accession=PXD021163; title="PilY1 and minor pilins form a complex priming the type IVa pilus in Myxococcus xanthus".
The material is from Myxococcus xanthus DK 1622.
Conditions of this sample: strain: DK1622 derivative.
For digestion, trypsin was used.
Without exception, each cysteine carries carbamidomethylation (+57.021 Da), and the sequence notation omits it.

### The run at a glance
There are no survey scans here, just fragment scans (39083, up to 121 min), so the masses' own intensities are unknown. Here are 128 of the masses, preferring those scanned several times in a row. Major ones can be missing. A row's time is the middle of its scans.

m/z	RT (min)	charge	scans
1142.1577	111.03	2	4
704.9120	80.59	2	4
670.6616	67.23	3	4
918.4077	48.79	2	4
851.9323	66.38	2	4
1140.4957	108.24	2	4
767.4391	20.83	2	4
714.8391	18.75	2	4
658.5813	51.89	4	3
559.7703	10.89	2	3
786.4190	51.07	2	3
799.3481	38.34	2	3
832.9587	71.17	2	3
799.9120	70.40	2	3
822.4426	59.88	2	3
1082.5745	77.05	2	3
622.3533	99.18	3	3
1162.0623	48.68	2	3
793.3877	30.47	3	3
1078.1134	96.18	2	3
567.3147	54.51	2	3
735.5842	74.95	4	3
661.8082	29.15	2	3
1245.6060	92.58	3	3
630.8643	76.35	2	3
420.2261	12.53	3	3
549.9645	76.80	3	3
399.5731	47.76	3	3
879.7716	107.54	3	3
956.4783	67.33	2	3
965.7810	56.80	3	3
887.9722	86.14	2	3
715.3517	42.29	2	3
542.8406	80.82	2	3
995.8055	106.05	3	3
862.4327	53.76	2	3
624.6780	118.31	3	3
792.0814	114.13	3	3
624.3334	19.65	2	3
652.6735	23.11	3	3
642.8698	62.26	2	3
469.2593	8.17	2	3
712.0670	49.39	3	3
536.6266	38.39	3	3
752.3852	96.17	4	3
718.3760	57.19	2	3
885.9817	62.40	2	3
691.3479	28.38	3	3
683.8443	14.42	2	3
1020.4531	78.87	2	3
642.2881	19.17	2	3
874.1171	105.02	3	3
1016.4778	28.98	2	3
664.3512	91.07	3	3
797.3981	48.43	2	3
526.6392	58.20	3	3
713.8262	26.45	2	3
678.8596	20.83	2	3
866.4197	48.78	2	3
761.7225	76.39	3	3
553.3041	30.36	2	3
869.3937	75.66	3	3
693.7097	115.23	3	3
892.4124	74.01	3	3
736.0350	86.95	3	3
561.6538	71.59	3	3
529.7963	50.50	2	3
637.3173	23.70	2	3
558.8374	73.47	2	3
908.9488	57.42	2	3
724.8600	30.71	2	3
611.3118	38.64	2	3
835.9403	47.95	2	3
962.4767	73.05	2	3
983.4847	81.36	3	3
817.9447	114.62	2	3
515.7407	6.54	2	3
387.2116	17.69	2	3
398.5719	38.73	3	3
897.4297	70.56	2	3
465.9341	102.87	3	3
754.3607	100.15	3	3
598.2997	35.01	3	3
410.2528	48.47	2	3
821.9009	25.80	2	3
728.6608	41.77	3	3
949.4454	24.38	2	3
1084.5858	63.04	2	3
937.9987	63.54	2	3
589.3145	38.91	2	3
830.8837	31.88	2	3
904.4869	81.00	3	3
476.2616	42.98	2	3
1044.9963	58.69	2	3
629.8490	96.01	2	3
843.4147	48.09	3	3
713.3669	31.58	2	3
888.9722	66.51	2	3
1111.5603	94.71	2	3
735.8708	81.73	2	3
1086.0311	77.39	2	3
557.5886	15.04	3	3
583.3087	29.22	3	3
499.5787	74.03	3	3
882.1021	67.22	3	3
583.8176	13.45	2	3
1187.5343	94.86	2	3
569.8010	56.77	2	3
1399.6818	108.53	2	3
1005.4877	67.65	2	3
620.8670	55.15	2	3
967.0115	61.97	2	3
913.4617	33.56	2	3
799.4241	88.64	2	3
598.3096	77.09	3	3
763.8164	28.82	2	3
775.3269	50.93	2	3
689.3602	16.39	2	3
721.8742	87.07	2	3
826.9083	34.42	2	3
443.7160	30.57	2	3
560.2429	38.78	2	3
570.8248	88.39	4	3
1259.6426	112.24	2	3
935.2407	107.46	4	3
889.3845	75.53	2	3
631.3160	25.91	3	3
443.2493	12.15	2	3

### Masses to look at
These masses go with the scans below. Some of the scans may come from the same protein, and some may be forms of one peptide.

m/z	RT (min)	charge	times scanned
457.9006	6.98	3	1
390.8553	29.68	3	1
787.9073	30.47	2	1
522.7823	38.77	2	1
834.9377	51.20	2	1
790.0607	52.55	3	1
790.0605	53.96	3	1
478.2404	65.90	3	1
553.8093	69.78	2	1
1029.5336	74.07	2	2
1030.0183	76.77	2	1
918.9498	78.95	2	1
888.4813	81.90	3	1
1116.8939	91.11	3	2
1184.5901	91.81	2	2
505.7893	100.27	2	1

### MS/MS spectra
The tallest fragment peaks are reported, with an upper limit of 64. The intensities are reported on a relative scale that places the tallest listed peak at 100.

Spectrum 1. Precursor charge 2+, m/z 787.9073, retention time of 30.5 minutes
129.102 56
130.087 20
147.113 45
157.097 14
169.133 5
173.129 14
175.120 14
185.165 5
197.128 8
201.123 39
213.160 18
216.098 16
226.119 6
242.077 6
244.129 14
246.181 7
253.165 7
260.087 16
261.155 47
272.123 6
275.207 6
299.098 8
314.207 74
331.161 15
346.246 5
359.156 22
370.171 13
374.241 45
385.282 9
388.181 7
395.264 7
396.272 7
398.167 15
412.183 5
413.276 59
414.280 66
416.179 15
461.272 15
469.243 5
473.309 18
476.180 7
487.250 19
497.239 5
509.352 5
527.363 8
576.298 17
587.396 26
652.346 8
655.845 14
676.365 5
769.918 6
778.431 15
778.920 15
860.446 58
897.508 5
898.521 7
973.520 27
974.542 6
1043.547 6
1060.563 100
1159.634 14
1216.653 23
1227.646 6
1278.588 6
Assigned peaks: nothing assigned
Candidate peptides: no reliable match

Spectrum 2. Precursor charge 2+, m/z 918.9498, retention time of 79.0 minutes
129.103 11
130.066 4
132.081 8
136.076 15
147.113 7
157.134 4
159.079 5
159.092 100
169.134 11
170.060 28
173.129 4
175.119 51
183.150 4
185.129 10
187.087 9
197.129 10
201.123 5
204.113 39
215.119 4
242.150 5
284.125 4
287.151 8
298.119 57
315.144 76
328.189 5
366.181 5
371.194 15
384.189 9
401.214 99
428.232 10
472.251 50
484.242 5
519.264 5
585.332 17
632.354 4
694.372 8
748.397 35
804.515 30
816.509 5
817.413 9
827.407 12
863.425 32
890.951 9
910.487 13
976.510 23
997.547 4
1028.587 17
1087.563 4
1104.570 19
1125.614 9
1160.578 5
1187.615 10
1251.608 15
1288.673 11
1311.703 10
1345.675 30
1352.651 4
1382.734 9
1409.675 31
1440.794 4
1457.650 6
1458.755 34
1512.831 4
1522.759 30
Assigned peaks:
| m/z | ion |
|---|---|
| 175.119 | y1 |
| 401.214 | y3 |
| 472.251 | y4 |
| 585.332 | y5 |
| 748.397 | y6 |
| 863.425 | y7 |
| 976.510 | y8 |
| 1104.570 | y9 |
| 1251.608 | y10 |
| 1352.651 | y11 |
| 1409.675 | y12 |
| 1522.759 | y13 |
| 315.144 | b2 |
| 428.232 | b3 |
| 384.189 | y3-NH3 |
| 1345.675 | y12-CH4SO |
| 1458.755 | y13-CH4SO |
| 298.119 | b2-NH3 |
| 287.151 | a2 |
| 157.134 | int LA-CO |
| 185.129 | int LA |
| 242.150 | int QL |
| 136.076 | Imm-Y |
| 159.092 | Imm-W |
Candidate peptides: {"WQLGTM(ox)QLDYLAPER": "secure"}

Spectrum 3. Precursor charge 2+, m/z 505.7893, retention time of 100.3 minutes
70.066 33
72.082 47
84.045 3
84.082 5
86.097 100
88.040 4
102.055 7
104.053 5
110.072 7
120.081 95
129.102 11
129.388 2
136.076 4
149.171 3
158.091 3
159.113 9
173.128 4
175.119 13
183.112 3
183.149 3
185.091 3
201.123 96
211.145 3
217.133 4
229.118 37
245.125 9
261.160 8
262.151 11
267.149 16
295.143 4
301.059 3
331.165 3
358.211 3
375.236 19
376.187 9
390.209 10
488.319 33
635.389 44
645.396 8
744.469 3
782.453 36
Assigned peaks:
| m/z | ion |
|---|---|
| 175.119 | y1 |
| 262.151 | y2 |
| 375.236 | y3 |
| 488.319 | y4 |
| 635.389 | y5 |
| 782.453 | y6 |
| 229.118 | b2 |
| 376.187 | b3 |
| 158.091 | y1-NH3 |
| 245.125 | y2-NH3 |
| 358.211 | y3-NH3 |
| 88.040 | a1 |
| 201.123 | a2 |
| 261.160 | int LF |
| 267.149 | int FF-CO |
| 295.143 | int FF |
| 86.097 | Imm-L/I |
| 120.081 | Imm-F |
Candidate peptides: {"DLFFLLSR": "secure"}

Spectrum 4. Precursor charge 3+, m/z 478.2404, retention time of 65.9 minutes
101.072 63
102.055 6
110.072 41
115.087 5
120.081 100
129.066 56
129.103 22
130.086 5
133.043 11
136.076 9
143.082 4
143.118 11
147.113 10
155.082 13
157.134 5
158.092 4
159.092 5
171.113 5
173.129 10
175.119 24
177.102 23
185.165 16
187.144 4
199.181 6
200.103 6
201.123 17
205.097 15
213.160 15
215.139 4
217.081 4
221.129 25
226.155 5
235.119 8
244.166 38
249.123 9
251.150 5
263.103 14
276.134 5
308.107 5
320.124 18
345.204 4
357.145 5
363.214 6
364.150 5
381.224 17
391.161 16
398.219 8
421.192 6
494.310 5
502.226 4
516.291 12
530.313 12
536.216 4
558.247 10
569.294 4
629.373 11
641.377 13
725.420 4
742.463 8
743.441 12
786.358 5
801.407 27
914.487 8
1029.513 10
Assigned peaks:
| m/z | ion |
|---|---|
| 147.113 | y1 |
| 244.166 | y2 |
| 381.224 | y3 |
| 494.310 | y4 |
| 641.377 | y5 |
| 801.407 | y6 |
| 914.487 | y7 |
| 1029.513 | y8 |
| 129.066 | b2 |
| 200.103 | b3 |
| 129.103 | y1-H2O |
| 130.086 | y1-NH3 |
| 226.155 | y2-H2O |
| 363.214 | y3-H2O |
| 101.072 | a2 |
| 115.087 | int AA-CO |
| 143.082 | int AA |
| 177.102 | int GF-CO |
| 205.097 | int GF |
| 235.119 | int HP |
| 251.150 | int IH |
| 263.103 | int FD |
| 276.134 | int AGF |
| 308.107 | int CF |
| 320.124 | int GFD |
| 391.161 | int AGFD |
| 398.219 | int FIH |
| 421.192 | int ICF |
| 536.216 | int FDIC |
| 558.247 | int CFIH |
| 110.072 | Imm-H |
| 120.081 | Imm-F |
| 133.043 | Imm-C(cam) |
Candidate peptides: {"GAAGFDICFIHPK": "secure"}

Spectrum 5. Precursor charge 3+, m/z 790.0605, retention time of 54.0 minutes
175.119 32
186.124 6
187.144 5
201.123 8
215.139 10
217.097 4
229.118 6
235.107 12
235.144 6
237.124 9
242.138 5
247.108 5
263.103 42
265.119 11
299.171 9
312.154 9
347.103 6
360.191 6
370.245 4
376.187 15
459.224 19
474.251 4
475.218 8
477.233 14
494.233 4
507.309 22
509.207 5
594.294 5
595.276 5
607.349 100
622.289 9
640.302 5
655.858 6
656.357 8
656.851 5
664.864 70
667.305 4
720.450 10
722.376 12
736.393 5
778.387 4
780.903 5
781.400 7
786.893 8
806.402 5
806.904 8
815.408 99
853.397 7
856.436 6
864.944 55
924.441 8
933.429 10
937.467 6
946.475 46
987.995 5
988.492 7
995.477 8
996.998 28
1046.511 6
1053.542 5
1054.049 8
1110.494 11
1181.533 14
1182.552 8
Assigned peaks:
| m/z | ion |
|---|---|
| 175.119 | y1 |
| 720.450 | y6 |
| 507.309 | y8 2+ |
| 607.349 | y10 2+ |
| 664.864 | y11 2+ |
| 722.376 | y12 2+ |
| 786.893 | y13 2+ |
| 815.408 | y14 2+ |
| 864.944 | y15 2+ |
| 946.475 | y16 2+ |
| 996.998 | y17 2+ |
| 1053.542 | y18 2+ |
| 263.103 | b2 |
| 376.187 | b3 |
| 477.233 | b4 |
| 640.302 | b5 |
| 655.858 | y11-H2O 2+ |
| 806.402 | y14-H2O 2+ |
| 856.436 | y15-NH3 2+ |
| 937.467 | y16-H2O 2+ |
| 987.995 | y17-H2O 2+ |
| 988.492 | y17-NH3 2+ |
| 459.224 | b4-H2O |
| 622.289 | b5-H2O |
| 235.107 | a2 |
| 187.144 | int LT-CO |
| 201.123 | int DL-CO |
| 215.139 | int LT |
| 229.118 | int DL |
| 237.124 | int TY-CO |
| 247.108 | int TY-H2O |
| 265.119 | int TY |
| 656.357 | y11-H2O 2+ isotope |
| 806.904 | y14-H2O 2+ isotope |
| 1054.049 | y18 2+ isotope |
Candidate peptides: {"FDLTYVGEDN(deam)AEHRPVVLHR": "secure"}

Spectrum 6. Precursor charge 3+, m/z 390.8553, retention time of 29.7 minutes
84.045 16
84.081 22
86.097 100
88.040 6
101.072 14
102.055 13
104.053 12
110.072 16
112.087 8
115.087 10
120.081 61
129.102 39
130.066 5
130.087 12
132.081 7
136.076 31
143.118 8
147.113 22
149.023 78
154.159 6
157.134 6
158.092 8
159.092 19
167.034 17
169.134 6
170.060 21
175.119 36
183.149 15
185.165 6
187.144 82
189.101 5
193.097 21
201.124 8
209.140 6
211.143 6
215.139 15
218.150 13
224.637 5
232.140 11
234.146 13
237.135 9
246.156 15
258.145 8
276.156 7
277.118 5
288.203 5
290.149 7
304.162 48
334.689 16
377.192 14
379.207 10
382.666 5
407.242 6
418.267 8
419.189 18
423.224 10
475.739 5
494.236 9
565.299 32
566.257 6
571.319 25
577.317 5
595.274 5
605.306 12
Assigned peaks:
| m/z | ion |
|---|---|
| 175.119 | y1 |
| 304.162 | y2 |
| 419.189 | y3 |
| 566.257 | y4 |
| 475.739 | y7 2+ |
| 377.192 | b3 |
| 189.101 | b3 2+ |
| 605.306 | b5 |
| 158.092 | y1-NH3 |
| 193.097 | a2 |
| 84.045 | Imm-E-H2O |
| 88.040 | Imm-D |
| 102.055 | Imm-E |
| 112.087 | Imm-R-NH3 |
| 120.081 | Imm-F |
| 136.076 | Imm-Y |
Candidate peptides: {"GYRVEFDER": "secure"}

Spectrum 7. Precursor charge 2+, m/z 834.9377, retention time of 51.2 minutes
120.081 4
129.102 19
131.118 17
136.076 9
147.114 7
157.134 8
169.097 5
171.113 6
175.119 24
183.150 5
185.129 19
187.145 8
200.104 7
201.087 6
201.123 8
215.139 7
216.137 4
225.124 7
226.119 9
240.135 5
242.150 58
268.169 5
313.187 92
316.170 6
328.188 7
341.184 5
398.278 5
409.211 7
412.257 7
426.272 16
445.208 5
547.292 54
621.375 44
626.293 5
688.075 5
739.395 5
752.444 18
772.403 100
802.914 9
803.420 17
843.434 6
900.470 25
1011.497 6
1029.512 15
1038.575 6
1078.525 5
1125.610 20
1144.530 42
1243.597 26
Assigned peaks:
| m/z | ion |
|---|---|
| 147.114 | y1 |
| 547.292 | y5 |
| 772.403 | y8 |
| 843.434 | y9 |
| 900.470 | y10 |
| 1029.512 | y11 |
| 1144.530 | y12 |
| 1243.597 | y13 |
| 242.150 | b2 |
| 313.187 | b3 |
| 426.272 | b4 |
| 129.102 | y1-H2O |
| 1011.497 | y11-H2O |
| 225.124 | b2-NH3 |
| 398.278 | a4 |
| 157.134 | int AL-CO |
| 169.097 | int AP |
| 185.129 | int AL |
| 200.104 | int QA |
| 226.119 | int GAP |
| 328.188 | int LVD |
| 341.184 | int APTA |
| 412.257 | int QALV |
Candidate peptides: {"LQALVDEGAPGAPTAMK": "secure"}

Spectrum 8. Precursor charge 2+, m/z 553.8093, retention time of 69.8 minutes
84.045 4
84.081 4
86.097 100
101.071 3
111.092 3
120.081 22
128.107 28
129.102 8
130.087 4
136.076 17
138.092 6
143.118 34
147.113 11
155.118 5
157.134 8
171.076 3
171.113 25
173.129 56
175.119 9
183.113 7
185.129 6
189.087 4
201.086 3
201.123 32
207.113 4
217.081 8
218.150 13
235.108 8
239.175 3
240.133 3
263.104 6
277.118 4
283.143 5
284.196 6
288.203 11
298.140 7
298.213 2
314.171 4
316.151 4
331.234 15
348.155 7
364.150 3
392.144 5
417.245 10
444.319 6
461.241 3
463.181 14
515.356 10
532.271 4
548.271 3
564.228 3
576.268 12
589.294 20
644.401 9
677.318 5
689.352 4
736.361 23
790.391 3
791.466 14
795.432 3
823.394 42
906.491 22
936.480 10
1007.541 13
Assigned peaks:
| m/z | ion |
|---|---|
| 147.113 | y1 |
| 218.150 | y2 |
| 331.234 | y3 |
| 444.319 | y4 |
| 515.356 | y5 |
| 644.401 | y6 |
| 791.466 | y7 |
| 906.491 | y8 |
| 1007.541 | y9 |
| 201.123 | b2 |
| 316.151 | b3 |
| 129.102 | y1-H2O |
| 130.087 | y1-NH3 |
| 183.113 | b2-H2O |
| 298.140 | b3-H2O |
| 173.129 | a2 |
| 157.134 | int AL-CO |
| 185.129 | int AL |
| 189.087 | int TD-CO |
| 201.086 | int EA |
| 217.081 | int TD |
| 235.108 | int DF-CO |
| 263.104 | int DF |
| 277.118 | int FE |
| 298.213 | int ALL |
| 314.171 | int EAL |
| 348.155 | int FEA |
| 364.150 | int TDF |
| 392.144 | int DFE |
| 461.241 | int FEAL |
| 463.181 | int DFEA |
| 84.045 | Imm-E-H2O |
| 84.081 | Imm-K-NH3 |
| 86.097 | Imm-L/I |
| 120.081 | Imm-F |
Candidate peptides: {"VTDFEALLAK": "secure"}

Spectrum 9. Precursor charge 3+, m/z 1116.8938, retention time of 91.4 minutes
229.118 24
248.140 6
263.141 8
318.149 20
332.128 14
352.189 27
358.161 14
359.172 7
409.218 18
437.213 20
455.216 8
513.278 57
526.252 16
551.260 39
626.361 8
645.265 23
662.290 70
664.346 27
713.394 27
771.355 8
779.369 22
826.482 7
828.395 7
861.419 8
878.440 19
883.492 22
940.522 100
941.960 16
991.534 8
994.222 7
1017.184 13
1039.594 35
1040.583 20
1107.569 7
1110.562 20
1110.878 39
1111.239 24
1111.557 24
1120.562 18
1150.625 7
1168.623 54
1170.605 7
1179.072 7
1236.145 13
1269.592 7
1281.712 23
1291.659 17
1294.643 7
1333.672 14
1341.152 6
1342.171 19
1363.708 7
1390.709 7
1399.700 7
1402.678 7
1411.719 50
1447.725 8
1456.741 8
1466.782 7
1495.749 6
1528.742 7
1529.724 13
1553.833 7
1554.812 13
Assigned peaks: nothing assigned
Candidate peptides: unidentified

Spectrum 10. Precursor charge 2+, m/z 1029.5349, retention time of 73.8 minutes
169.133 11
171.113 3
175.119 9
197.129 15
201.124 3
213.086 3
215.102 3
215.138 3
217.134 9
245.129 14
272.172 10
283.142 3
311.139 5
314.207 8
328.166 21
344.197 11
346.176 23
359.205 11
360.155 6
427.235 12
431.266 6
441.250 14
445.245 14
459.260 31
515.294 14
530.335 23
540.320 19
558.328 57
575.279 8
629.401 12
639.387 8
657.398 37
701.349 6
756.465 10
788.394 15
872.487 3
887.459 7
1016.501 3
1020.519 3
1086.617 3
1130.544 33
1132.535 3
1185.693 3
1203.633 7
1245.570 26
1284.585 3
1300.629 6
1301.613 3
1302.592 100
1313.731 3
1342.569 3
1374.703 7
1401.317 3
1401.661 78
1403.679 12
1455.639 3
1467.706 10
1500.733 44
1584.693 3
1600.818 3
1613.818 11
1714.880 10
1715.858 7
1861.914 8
Assigned peaks:
| m/z | ion |
|---|---|
| 175.119 | y1 |
| 272.172 | y2 |
| 359.205 | y3 |
| 515.294 | y5 |
| 788.394 | y8 |
| 887.459 | y9 |
| 1016.501 | y10 |
| 1130.544 | y11 |
| 1245.570 | y12 |
| 1302.592 | y13 |
| 1401.661 | y14 |
| 1500.733 | y15 |
| 1613.818 | y16 |
| 1861.914 | y18 |
| 197.129 | b2 |
| 344.197 | b3 |
| 445.245 | b4 |
| 558.328 | b5 |
| 657.398 | b6 |
| 756.465 | b7 |
| 441.250 | y4-NH3 |
| 1284.585 | y13-H2O |
| 427.235 | b4-H2O |
| 540.320 | b5-H2O |
| 639.387 | b6-H2O |
| 169.133 | a2 |
| 530.335 | a5 |
| 629.401 | a6 |
| 1020.519 | p-H2O 2+ |
| 215.138 | int TL |
| 217.134 | int PF-CO |
| 245.129 | int PF |
| 314.207 | int TLV |
| 328.166 | int PFT-H2O |
| 346.176 | int PFT |
| 459.260 | int PFTL |
Candidate peptides: {"VPFTLVVGDNEVSGEGVSPR": "probable"}

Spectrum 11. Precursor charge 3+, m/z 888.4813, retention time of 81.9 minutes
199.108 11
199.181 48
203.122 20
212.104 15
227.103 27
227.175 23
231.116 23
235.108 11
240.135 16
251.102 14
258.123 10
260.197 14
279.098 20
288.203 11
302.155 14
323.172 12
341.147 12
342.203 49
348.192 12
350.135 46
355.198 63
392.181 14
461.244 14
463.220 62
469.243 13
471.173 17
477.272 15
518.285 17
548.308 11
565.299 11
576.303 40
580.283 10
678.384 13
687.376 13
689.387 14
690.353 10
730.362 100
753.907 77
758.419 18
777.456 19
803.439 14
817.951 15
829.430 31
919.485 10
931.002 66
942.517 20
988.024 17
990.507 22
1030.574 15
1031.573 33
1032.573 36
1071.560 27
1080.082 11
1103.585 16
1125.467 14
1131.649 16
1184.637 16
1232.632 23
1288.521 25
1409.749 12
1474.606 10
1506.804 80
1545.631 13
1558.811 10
Assigned peaks:
| m/z | ion |
|---|---|
| 260.197 | y2 |
| 518.285 | y4 |
| 730.362 | y6 |
| 829.430 | y7 |
| 942.517 | y8 |
| 1071.560 | y9 |
| 1184.637 | y10 |
| 1409.749 | y12 |
| 1506.804 | y13 |
| 753.907 | y13 2+ |
| 817.951 | y14 2+ |
| 931.002 | y16 2+ |
| 988.024 | y17 2+ |
| 1080.082 | y19 2+ |
| 227.175 | b2 |
| 342.203 | b3 |
| 576.303 | b5 |
| 689.387 | b6 |
| 199.181 | a2 |
| 548.308 | a5 |
| 199.108 | int PE-CO |
| 212.104 | int NP |
| 227.103 | int PE |
| 235.108 | int YA |
| 251.102 | int DY-CO |
| 279.098 | int DY |
| 323.172 | int PPQ |
| 341.147 | int NPE |
| 348.192 | int YAL |
| 350.135 | int DYA |
| 355.198 | int PEK |
| 392.181 | int IDY |
| 463.220 | int IDYA |
| 469.243 | int NPEK |
| 471.173 | int PDEE |
| 565.299 | int PPQIE |
| 678.384 | int PPQIEI |
Candidate peptides: {"IIDYALNPEKPPQIEIVPDEELK": "uncertain", "IIDYALNPEKPPQLEIVPDEELK": "uncertain"}
The sequence fits with Ile and with Leu.

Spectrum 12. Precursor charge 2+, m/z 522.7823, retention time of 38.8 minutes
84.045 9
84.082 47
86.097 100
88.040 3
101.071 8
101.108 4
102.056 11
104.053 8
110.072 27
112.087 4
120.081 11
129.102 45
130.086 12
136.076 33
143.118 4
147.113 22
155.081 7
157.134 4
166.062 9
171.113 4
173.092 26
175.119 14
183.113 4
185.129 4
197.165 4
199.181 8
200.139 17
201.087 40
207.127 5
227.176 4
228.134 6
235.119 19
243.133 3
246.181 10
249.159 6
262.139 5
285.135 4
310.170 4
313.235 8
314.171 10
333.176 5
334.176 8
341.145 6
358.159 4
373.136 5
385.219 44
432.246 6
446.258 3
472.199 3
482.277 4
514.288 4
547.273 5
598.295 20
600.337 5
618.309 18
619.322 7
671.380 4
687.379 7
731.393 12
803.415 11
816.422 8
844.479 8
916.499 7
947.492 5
Assigned peaks:
| m/z | ion |
|---|---|
| 147.113 | y1 |
| 246.181 | y2 |
| 432.246 | y4 |
| 547.273 | y5 |
| 618.309 | y6 |
| 731.393 | y7 |
| 844.479 | y8 |
| 201.087 | b2 |
| 314.171 | b3 |
| 129.102 | y1-H2O |
| 130.086 | y1-NH3 |
| 173.092 | a2 |
| 373.136 | int ADAD |
| 84.045 | Imm-E-H2O |
| 84.082 | Imm-K-NH3 |
| 86.097 | Imm-L/I |
| 88.040 | Imm-D |
| 101.108 | Imm-K |
| 102.056 | Imm-E |
Candidate peptides: {"AELLADADVK": "secure"}
Looks chimeric with: KLDLELADK/2 at m/z 522.80, with y2 262.139, y3 333.176, y4 446.258, y7 803.415, y8 916.499

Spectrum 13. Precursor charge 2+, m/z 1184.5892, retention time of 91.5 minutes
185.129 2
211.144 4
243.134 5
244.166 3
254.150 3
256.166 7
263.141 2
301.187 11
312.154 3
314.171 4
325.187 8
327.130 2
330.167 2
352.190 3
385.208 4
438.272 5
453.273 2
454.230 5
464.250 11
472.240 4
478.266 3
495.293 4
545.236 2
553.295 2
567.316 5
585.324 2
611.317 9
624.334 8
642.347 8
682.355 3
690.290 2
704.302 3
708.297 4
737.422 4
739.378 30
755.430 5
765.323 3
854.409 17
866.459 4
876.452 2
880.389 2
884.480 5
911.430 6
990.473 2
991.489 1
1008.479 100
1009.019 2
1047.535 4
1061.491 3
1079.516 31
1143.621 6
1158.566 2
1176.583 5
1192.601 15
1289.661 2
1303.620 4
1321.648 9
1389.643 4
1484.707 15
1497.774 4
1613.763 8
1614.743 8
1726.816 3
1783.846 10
Assigned peaks:
| m/z | ion |
|---|---|
| 244.166 | y2 |
| 301.187 | y3 |
| 464.250 | y4 |
| 611.317 | y5 |
| 682.355 | y6 |
| 739.378 | y7 |
| 854.409 | y8 |
| 911.430 | y9 |
| 1008.479 | y10 |
| 1079.516 | y11 |
| 1192.601 | y12 |
| 1321.648 | y13 |
| 1484.707 | y14 |
| 1613.763 | y15 |
| 1726.816 | y16 |
| 1783.846 | y17 |
| 256.166 | b3 |
| 385.208 | b4 |
| 472.240 | b5 |
| 585.324 | b6 |
| 642.347 | b7 |
| 755.430 | b8 |
| 884.480 | b9 |
| 1047.535 | b10 |
| 1176.583 | b11 |
| 1289.661 | b12 |
| 990.473 | y10-H2O |
| 1303.620 | y13-H2O |
| 454.230 | b5-H2O |
| 567.316 | b6-H2O |
| 624.334 | b7-H2O |
| 737.422 | b8-H2O |
| 866.459 | b9-H2O |
| 1158.566 | b11-H2O |
| 185.129 | int AL |
| 243.134 | int LE |
| 312.154 | int LES-H2O |
| 314.171 | int ALE |
| 327.130 | int PGDG |
| 330.167 | int LES |
| 545.236 | int PGDGAF |
Candidate peptides: {"AALESLGLEYELAPGDGAFYGPK": "secure"}

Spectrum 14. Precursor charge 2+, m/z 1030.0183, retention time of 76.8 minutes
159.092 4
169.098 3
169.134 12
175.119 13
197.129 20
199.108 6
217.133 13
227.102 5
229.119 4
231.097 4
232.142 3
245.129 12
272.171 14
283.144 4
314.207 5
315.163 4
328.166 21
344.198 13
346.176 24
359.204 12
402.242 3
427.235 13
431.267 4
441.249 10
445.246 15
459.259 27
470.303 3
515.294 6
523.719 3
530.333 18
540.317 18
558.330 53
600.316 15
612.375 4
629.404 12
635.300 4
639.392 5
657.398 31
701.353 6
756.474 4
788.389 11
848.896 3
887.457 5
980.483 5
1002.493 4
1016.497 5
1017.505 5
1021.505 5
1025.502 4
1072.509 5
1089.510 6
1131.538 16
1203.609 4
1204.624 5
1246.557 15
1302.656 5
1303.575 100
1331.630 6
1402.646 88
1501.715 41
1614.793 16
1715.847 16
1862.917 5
Compared with scan 10, this peptide measures about 0.97 Da heavier. The peaks in common include that scan's b7, y1, y2, y3, y5, y8, y9 and y10. Moved by the same mass: scan 10's y12 to 1246.557, y13 to 1303.575, y14 to 1402.646, y15 to 1501.715, y16 to 1614.793.
Assigned peaks:
| m/z | ion |
|---|---|
| 175.119 | y1 |
| 272.171 | y2 |
| 359.204 | y3 |
| 515.294 | y5 |
| 701.353 | y7 |
| 788.389 | y8 |
| 887.457 | y9 |
| 1016.497 | y10 |
| 1131.538 | y11 |
| 1246.557 | y12 |
| 1303.575 | y13 |
| 1402.646 | y14 |
| 1501.715 | y15 |
| 1614.793 | y16 |
| 1715.847 | y17 |
| 1862.917 | y18 |
| 980.483 | y19 2+ |
| 197.129 | b2 |
| 344.198 | b3 |
| 445.246 | b4 |
| 558.330 | b5 |
| 657.398 | b6 |
| 756.474 | b7 |
| 441.249 | y4-NH3 |
| 427.235 | b4-H2O |
| 540.317 | b5-H2O |
| 639.392 | b6-H2O |
| 169.134 | a2 |
| 530.333 | a5 |
| 629.404 | a6 |
| 1021.505 | p-NH3 2+ |
| 217.133 | int PF-CO |
| 229.119 | int EV |
| 245.129 | int PF |
| 314.207 | int TLV |
| 328.166 | int PFT-H2O |
| 346.176 | int PFT |
| 459.259 | int PFTL |
| 1017.505 | y10 isotope |
Candidate peptides: {"VPFTLVVGDN(deam)EVSGEGVSPR": "secure"}

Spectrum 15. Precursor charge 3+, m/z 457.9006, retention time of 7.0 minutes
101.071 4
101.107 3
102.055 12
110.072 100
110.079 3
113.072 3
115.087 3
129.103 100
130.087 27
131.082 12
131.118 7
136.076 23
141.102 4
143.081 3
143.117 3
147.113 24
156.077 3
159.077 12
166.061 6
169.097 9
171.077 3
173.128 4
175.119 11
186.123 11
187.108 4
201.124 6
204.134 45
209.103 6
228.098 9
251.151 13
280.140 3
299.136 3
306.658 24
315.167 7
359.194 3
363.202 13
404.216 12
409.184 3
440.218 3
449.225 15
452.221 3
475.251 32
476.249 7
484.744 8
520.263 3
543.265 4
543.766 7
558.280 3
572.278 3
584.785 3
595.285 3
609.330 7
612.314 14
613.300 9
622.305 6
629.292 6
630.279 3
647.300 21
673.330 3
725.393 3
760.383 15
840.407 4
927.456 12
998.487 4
Assigned peaks:
| m/z | ion |
|---|---|
| 147.113 | y1 |
| 204.134 | y2 |
| 404.216 | y4 |
| 475.251 | y5 |
| 612.314 | y6 |
| 306.658 | y6 2+ |
| 725.393 | y7 |
| 363.202 | y7 2+ |
| 927.456 | y9 |
| 998.487 | y10 |
| 543.265 | y11 2+ |
| 622.305 | y13 2+ |
| 186.123 | b2 |
| 647.300 | b7 |
| 760.383 | b8 |
| 449.225 | b9 2+ |
| 484.744 | b10 2+ |
| 520.263 | b11 2+ |
| 584.785 | b12 2+ |
| 613.300 | b13 2+ |
| 129.103 | y1-H2O |
| 130.087 | y1-NH3 |
| 187.108 | y2-NH3 |
| 315.167 | y3-H2O |
| 595.285 | y6-NH3 |
| 169.097 | b2-NH3 |
| 629.292 | b7-H2O |
| 630.279 | b7-NH3 |
| 440.218 | b9-H2O 2+ |
| 101.107 | a1 |
| 452.221 | p-NH3 3+ |
| 115.087 | int AA-CO |
| 131.082 | int GT-CO |
| 143.081 | int AA |
| 159.077 | int GT |
| 209.103 | int HA |
| 251.151 | int LH |
| 280.140 | int HAA |
| 409.184 | int HAAE |
| 102.055 | Imm-E |
| 110.072 | Imm-H |
Candidate peptides: {"KGTSASDLHAAEGK": "secure"}

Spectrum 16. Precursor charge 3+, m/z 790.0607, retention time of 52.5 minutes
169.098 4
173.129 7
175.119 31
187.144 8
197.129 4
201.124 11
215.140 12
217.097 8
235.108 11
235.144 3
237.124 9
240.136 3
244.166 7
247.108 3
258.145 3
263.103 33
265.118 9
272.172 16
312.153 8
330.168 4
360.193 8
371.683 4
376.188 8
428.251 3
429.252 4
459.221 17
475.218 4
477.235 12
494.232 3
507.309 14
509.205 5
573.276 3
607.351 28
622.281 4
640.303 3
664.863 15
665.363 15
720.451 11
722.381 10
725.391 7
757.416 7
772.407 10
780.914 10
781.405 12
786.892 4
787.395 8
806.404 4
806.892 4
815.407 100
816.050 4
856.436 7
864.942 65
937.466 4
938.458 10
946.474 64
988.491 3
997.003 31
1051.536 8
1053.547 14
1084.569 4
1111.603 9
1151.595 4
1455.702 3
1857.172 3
Same precursor as scan 5. The peaks in common include scan 5's y11 2+, y12 2+, y13 2+, y14 2+, y15 2+, y16 2+, y17 2+ and y18 2+.
Assigned peaks:
| m/z | ion |
|---|---|
| 175.119 | y1 |
| 720.451 | y6 |
| 507.309 | y8 2+ |
| 607.351 | y10 2+ |
| 664.863 | y11 2+ |
| 722.381 | y12 2+ |
| 786.892 | y13 2+ |
| 815.407 | y14 2+ |
| 864.942 | y15 2+ |
| 946.474 | y16 2+ |
| 997.003 | y17 2+ |
| 1053.547 | y18 2+ |
| 263.103 | b2 |
| 376.188 | b3 |
| 477.235 | b4 |
| 640.303 | b5 |
| 806.404 | y14-H2O 2+ |
| 806.892 | y14-NH3 2+ |
| 856.436 | y15-NH3 2+ |
| 937.466 | y16-H2O 2+ |
| 988.491 | y17-NH3 2+ |
| 459.221 | b4-H2O |
| 622.281 | b5-H2O |
| 235.108 | a2 |
| 187.144 | int LT-CO |
| 197.129 | int PV |
| 215.140 | int LT |
| 237.124 | int TY-CO |
| 247.108 | int TY-H2O |
| 265.118 | int TY |
| 330.168 | int DLT |
| 665.363 | y11 2+ isotope |
| 787.395 | y13 2+ isotope |
Candidate peptides: {"FDLTYVGEDN(deam)AEHRPVVLHR": "secure"}

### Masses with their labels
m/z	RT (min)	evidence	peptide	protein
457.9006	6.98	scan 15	KGTSASDLHAAEGK	Uncharacterized protein (Q1D3Q2)
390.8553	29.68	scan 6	GYRVEFDER	thrS
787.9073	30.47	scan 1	unknown	-
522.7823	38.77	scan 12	AELLADADVK	Uncharacterized protein (Q1D3Q2)
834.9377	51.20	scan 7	LQALVDEGAPGAPTAMK	Transporter (Q1D2R3)
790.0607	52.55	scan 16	FDLTYVGEDN(deam)AEHRPVVLHR	thrS
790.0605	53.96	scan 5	FDLTYVGEDN(deam)AEHRPVVLHR	thrS
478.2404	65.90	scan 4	GAAGFDICFIHPK	VOC domain-containing protein (Q1D6F8)
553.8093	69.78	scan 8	VTDFEALLAK	thrS
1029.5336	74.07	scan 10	VPFTLVVGDNEVSGEGVSPR	thrS
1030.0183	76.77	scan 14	VPFTLVVGDN(deam)EVSGEGVSPR	thrS
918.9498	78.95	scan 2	WQLGTM(ox)QLDYLAPER	thrS
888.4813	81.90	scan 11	IIDYALNPEKPPQIEIVPDEELK (I or L uncertain)	Uncharacterized protein (Q1D3Q2)
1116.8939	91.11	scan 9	unknown	-
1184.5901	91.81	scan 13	AALESLGLEYELAPGDGAFYGPK	thrS
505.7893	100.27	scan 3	DLFFLLSR	Transporter (Q1D2R3)

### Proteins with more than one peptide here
- Scans 2, 5, 6, 8, 10, 13, 14 and 16: 6 peptides of Threonine--tRNA ligase (thrS, Q1D6E3). These scans cover residues 450-472, 485-519, 573-581, 597-616 and 628-637 of its 642 residues.
- Scans 3 and 7: 2 peptides of Transporter (MXAN_4903, Q1D2R3). These scans cover residues 36-52 and 273-280 of its 463 residues.
- Scans 11, 12 and 15: 3 peptides of Uncharacterized protein (MXAN_4553, Q1D3Q2). These scans cover residues 39-48, 65-87 and 149-162 of its 169 residues.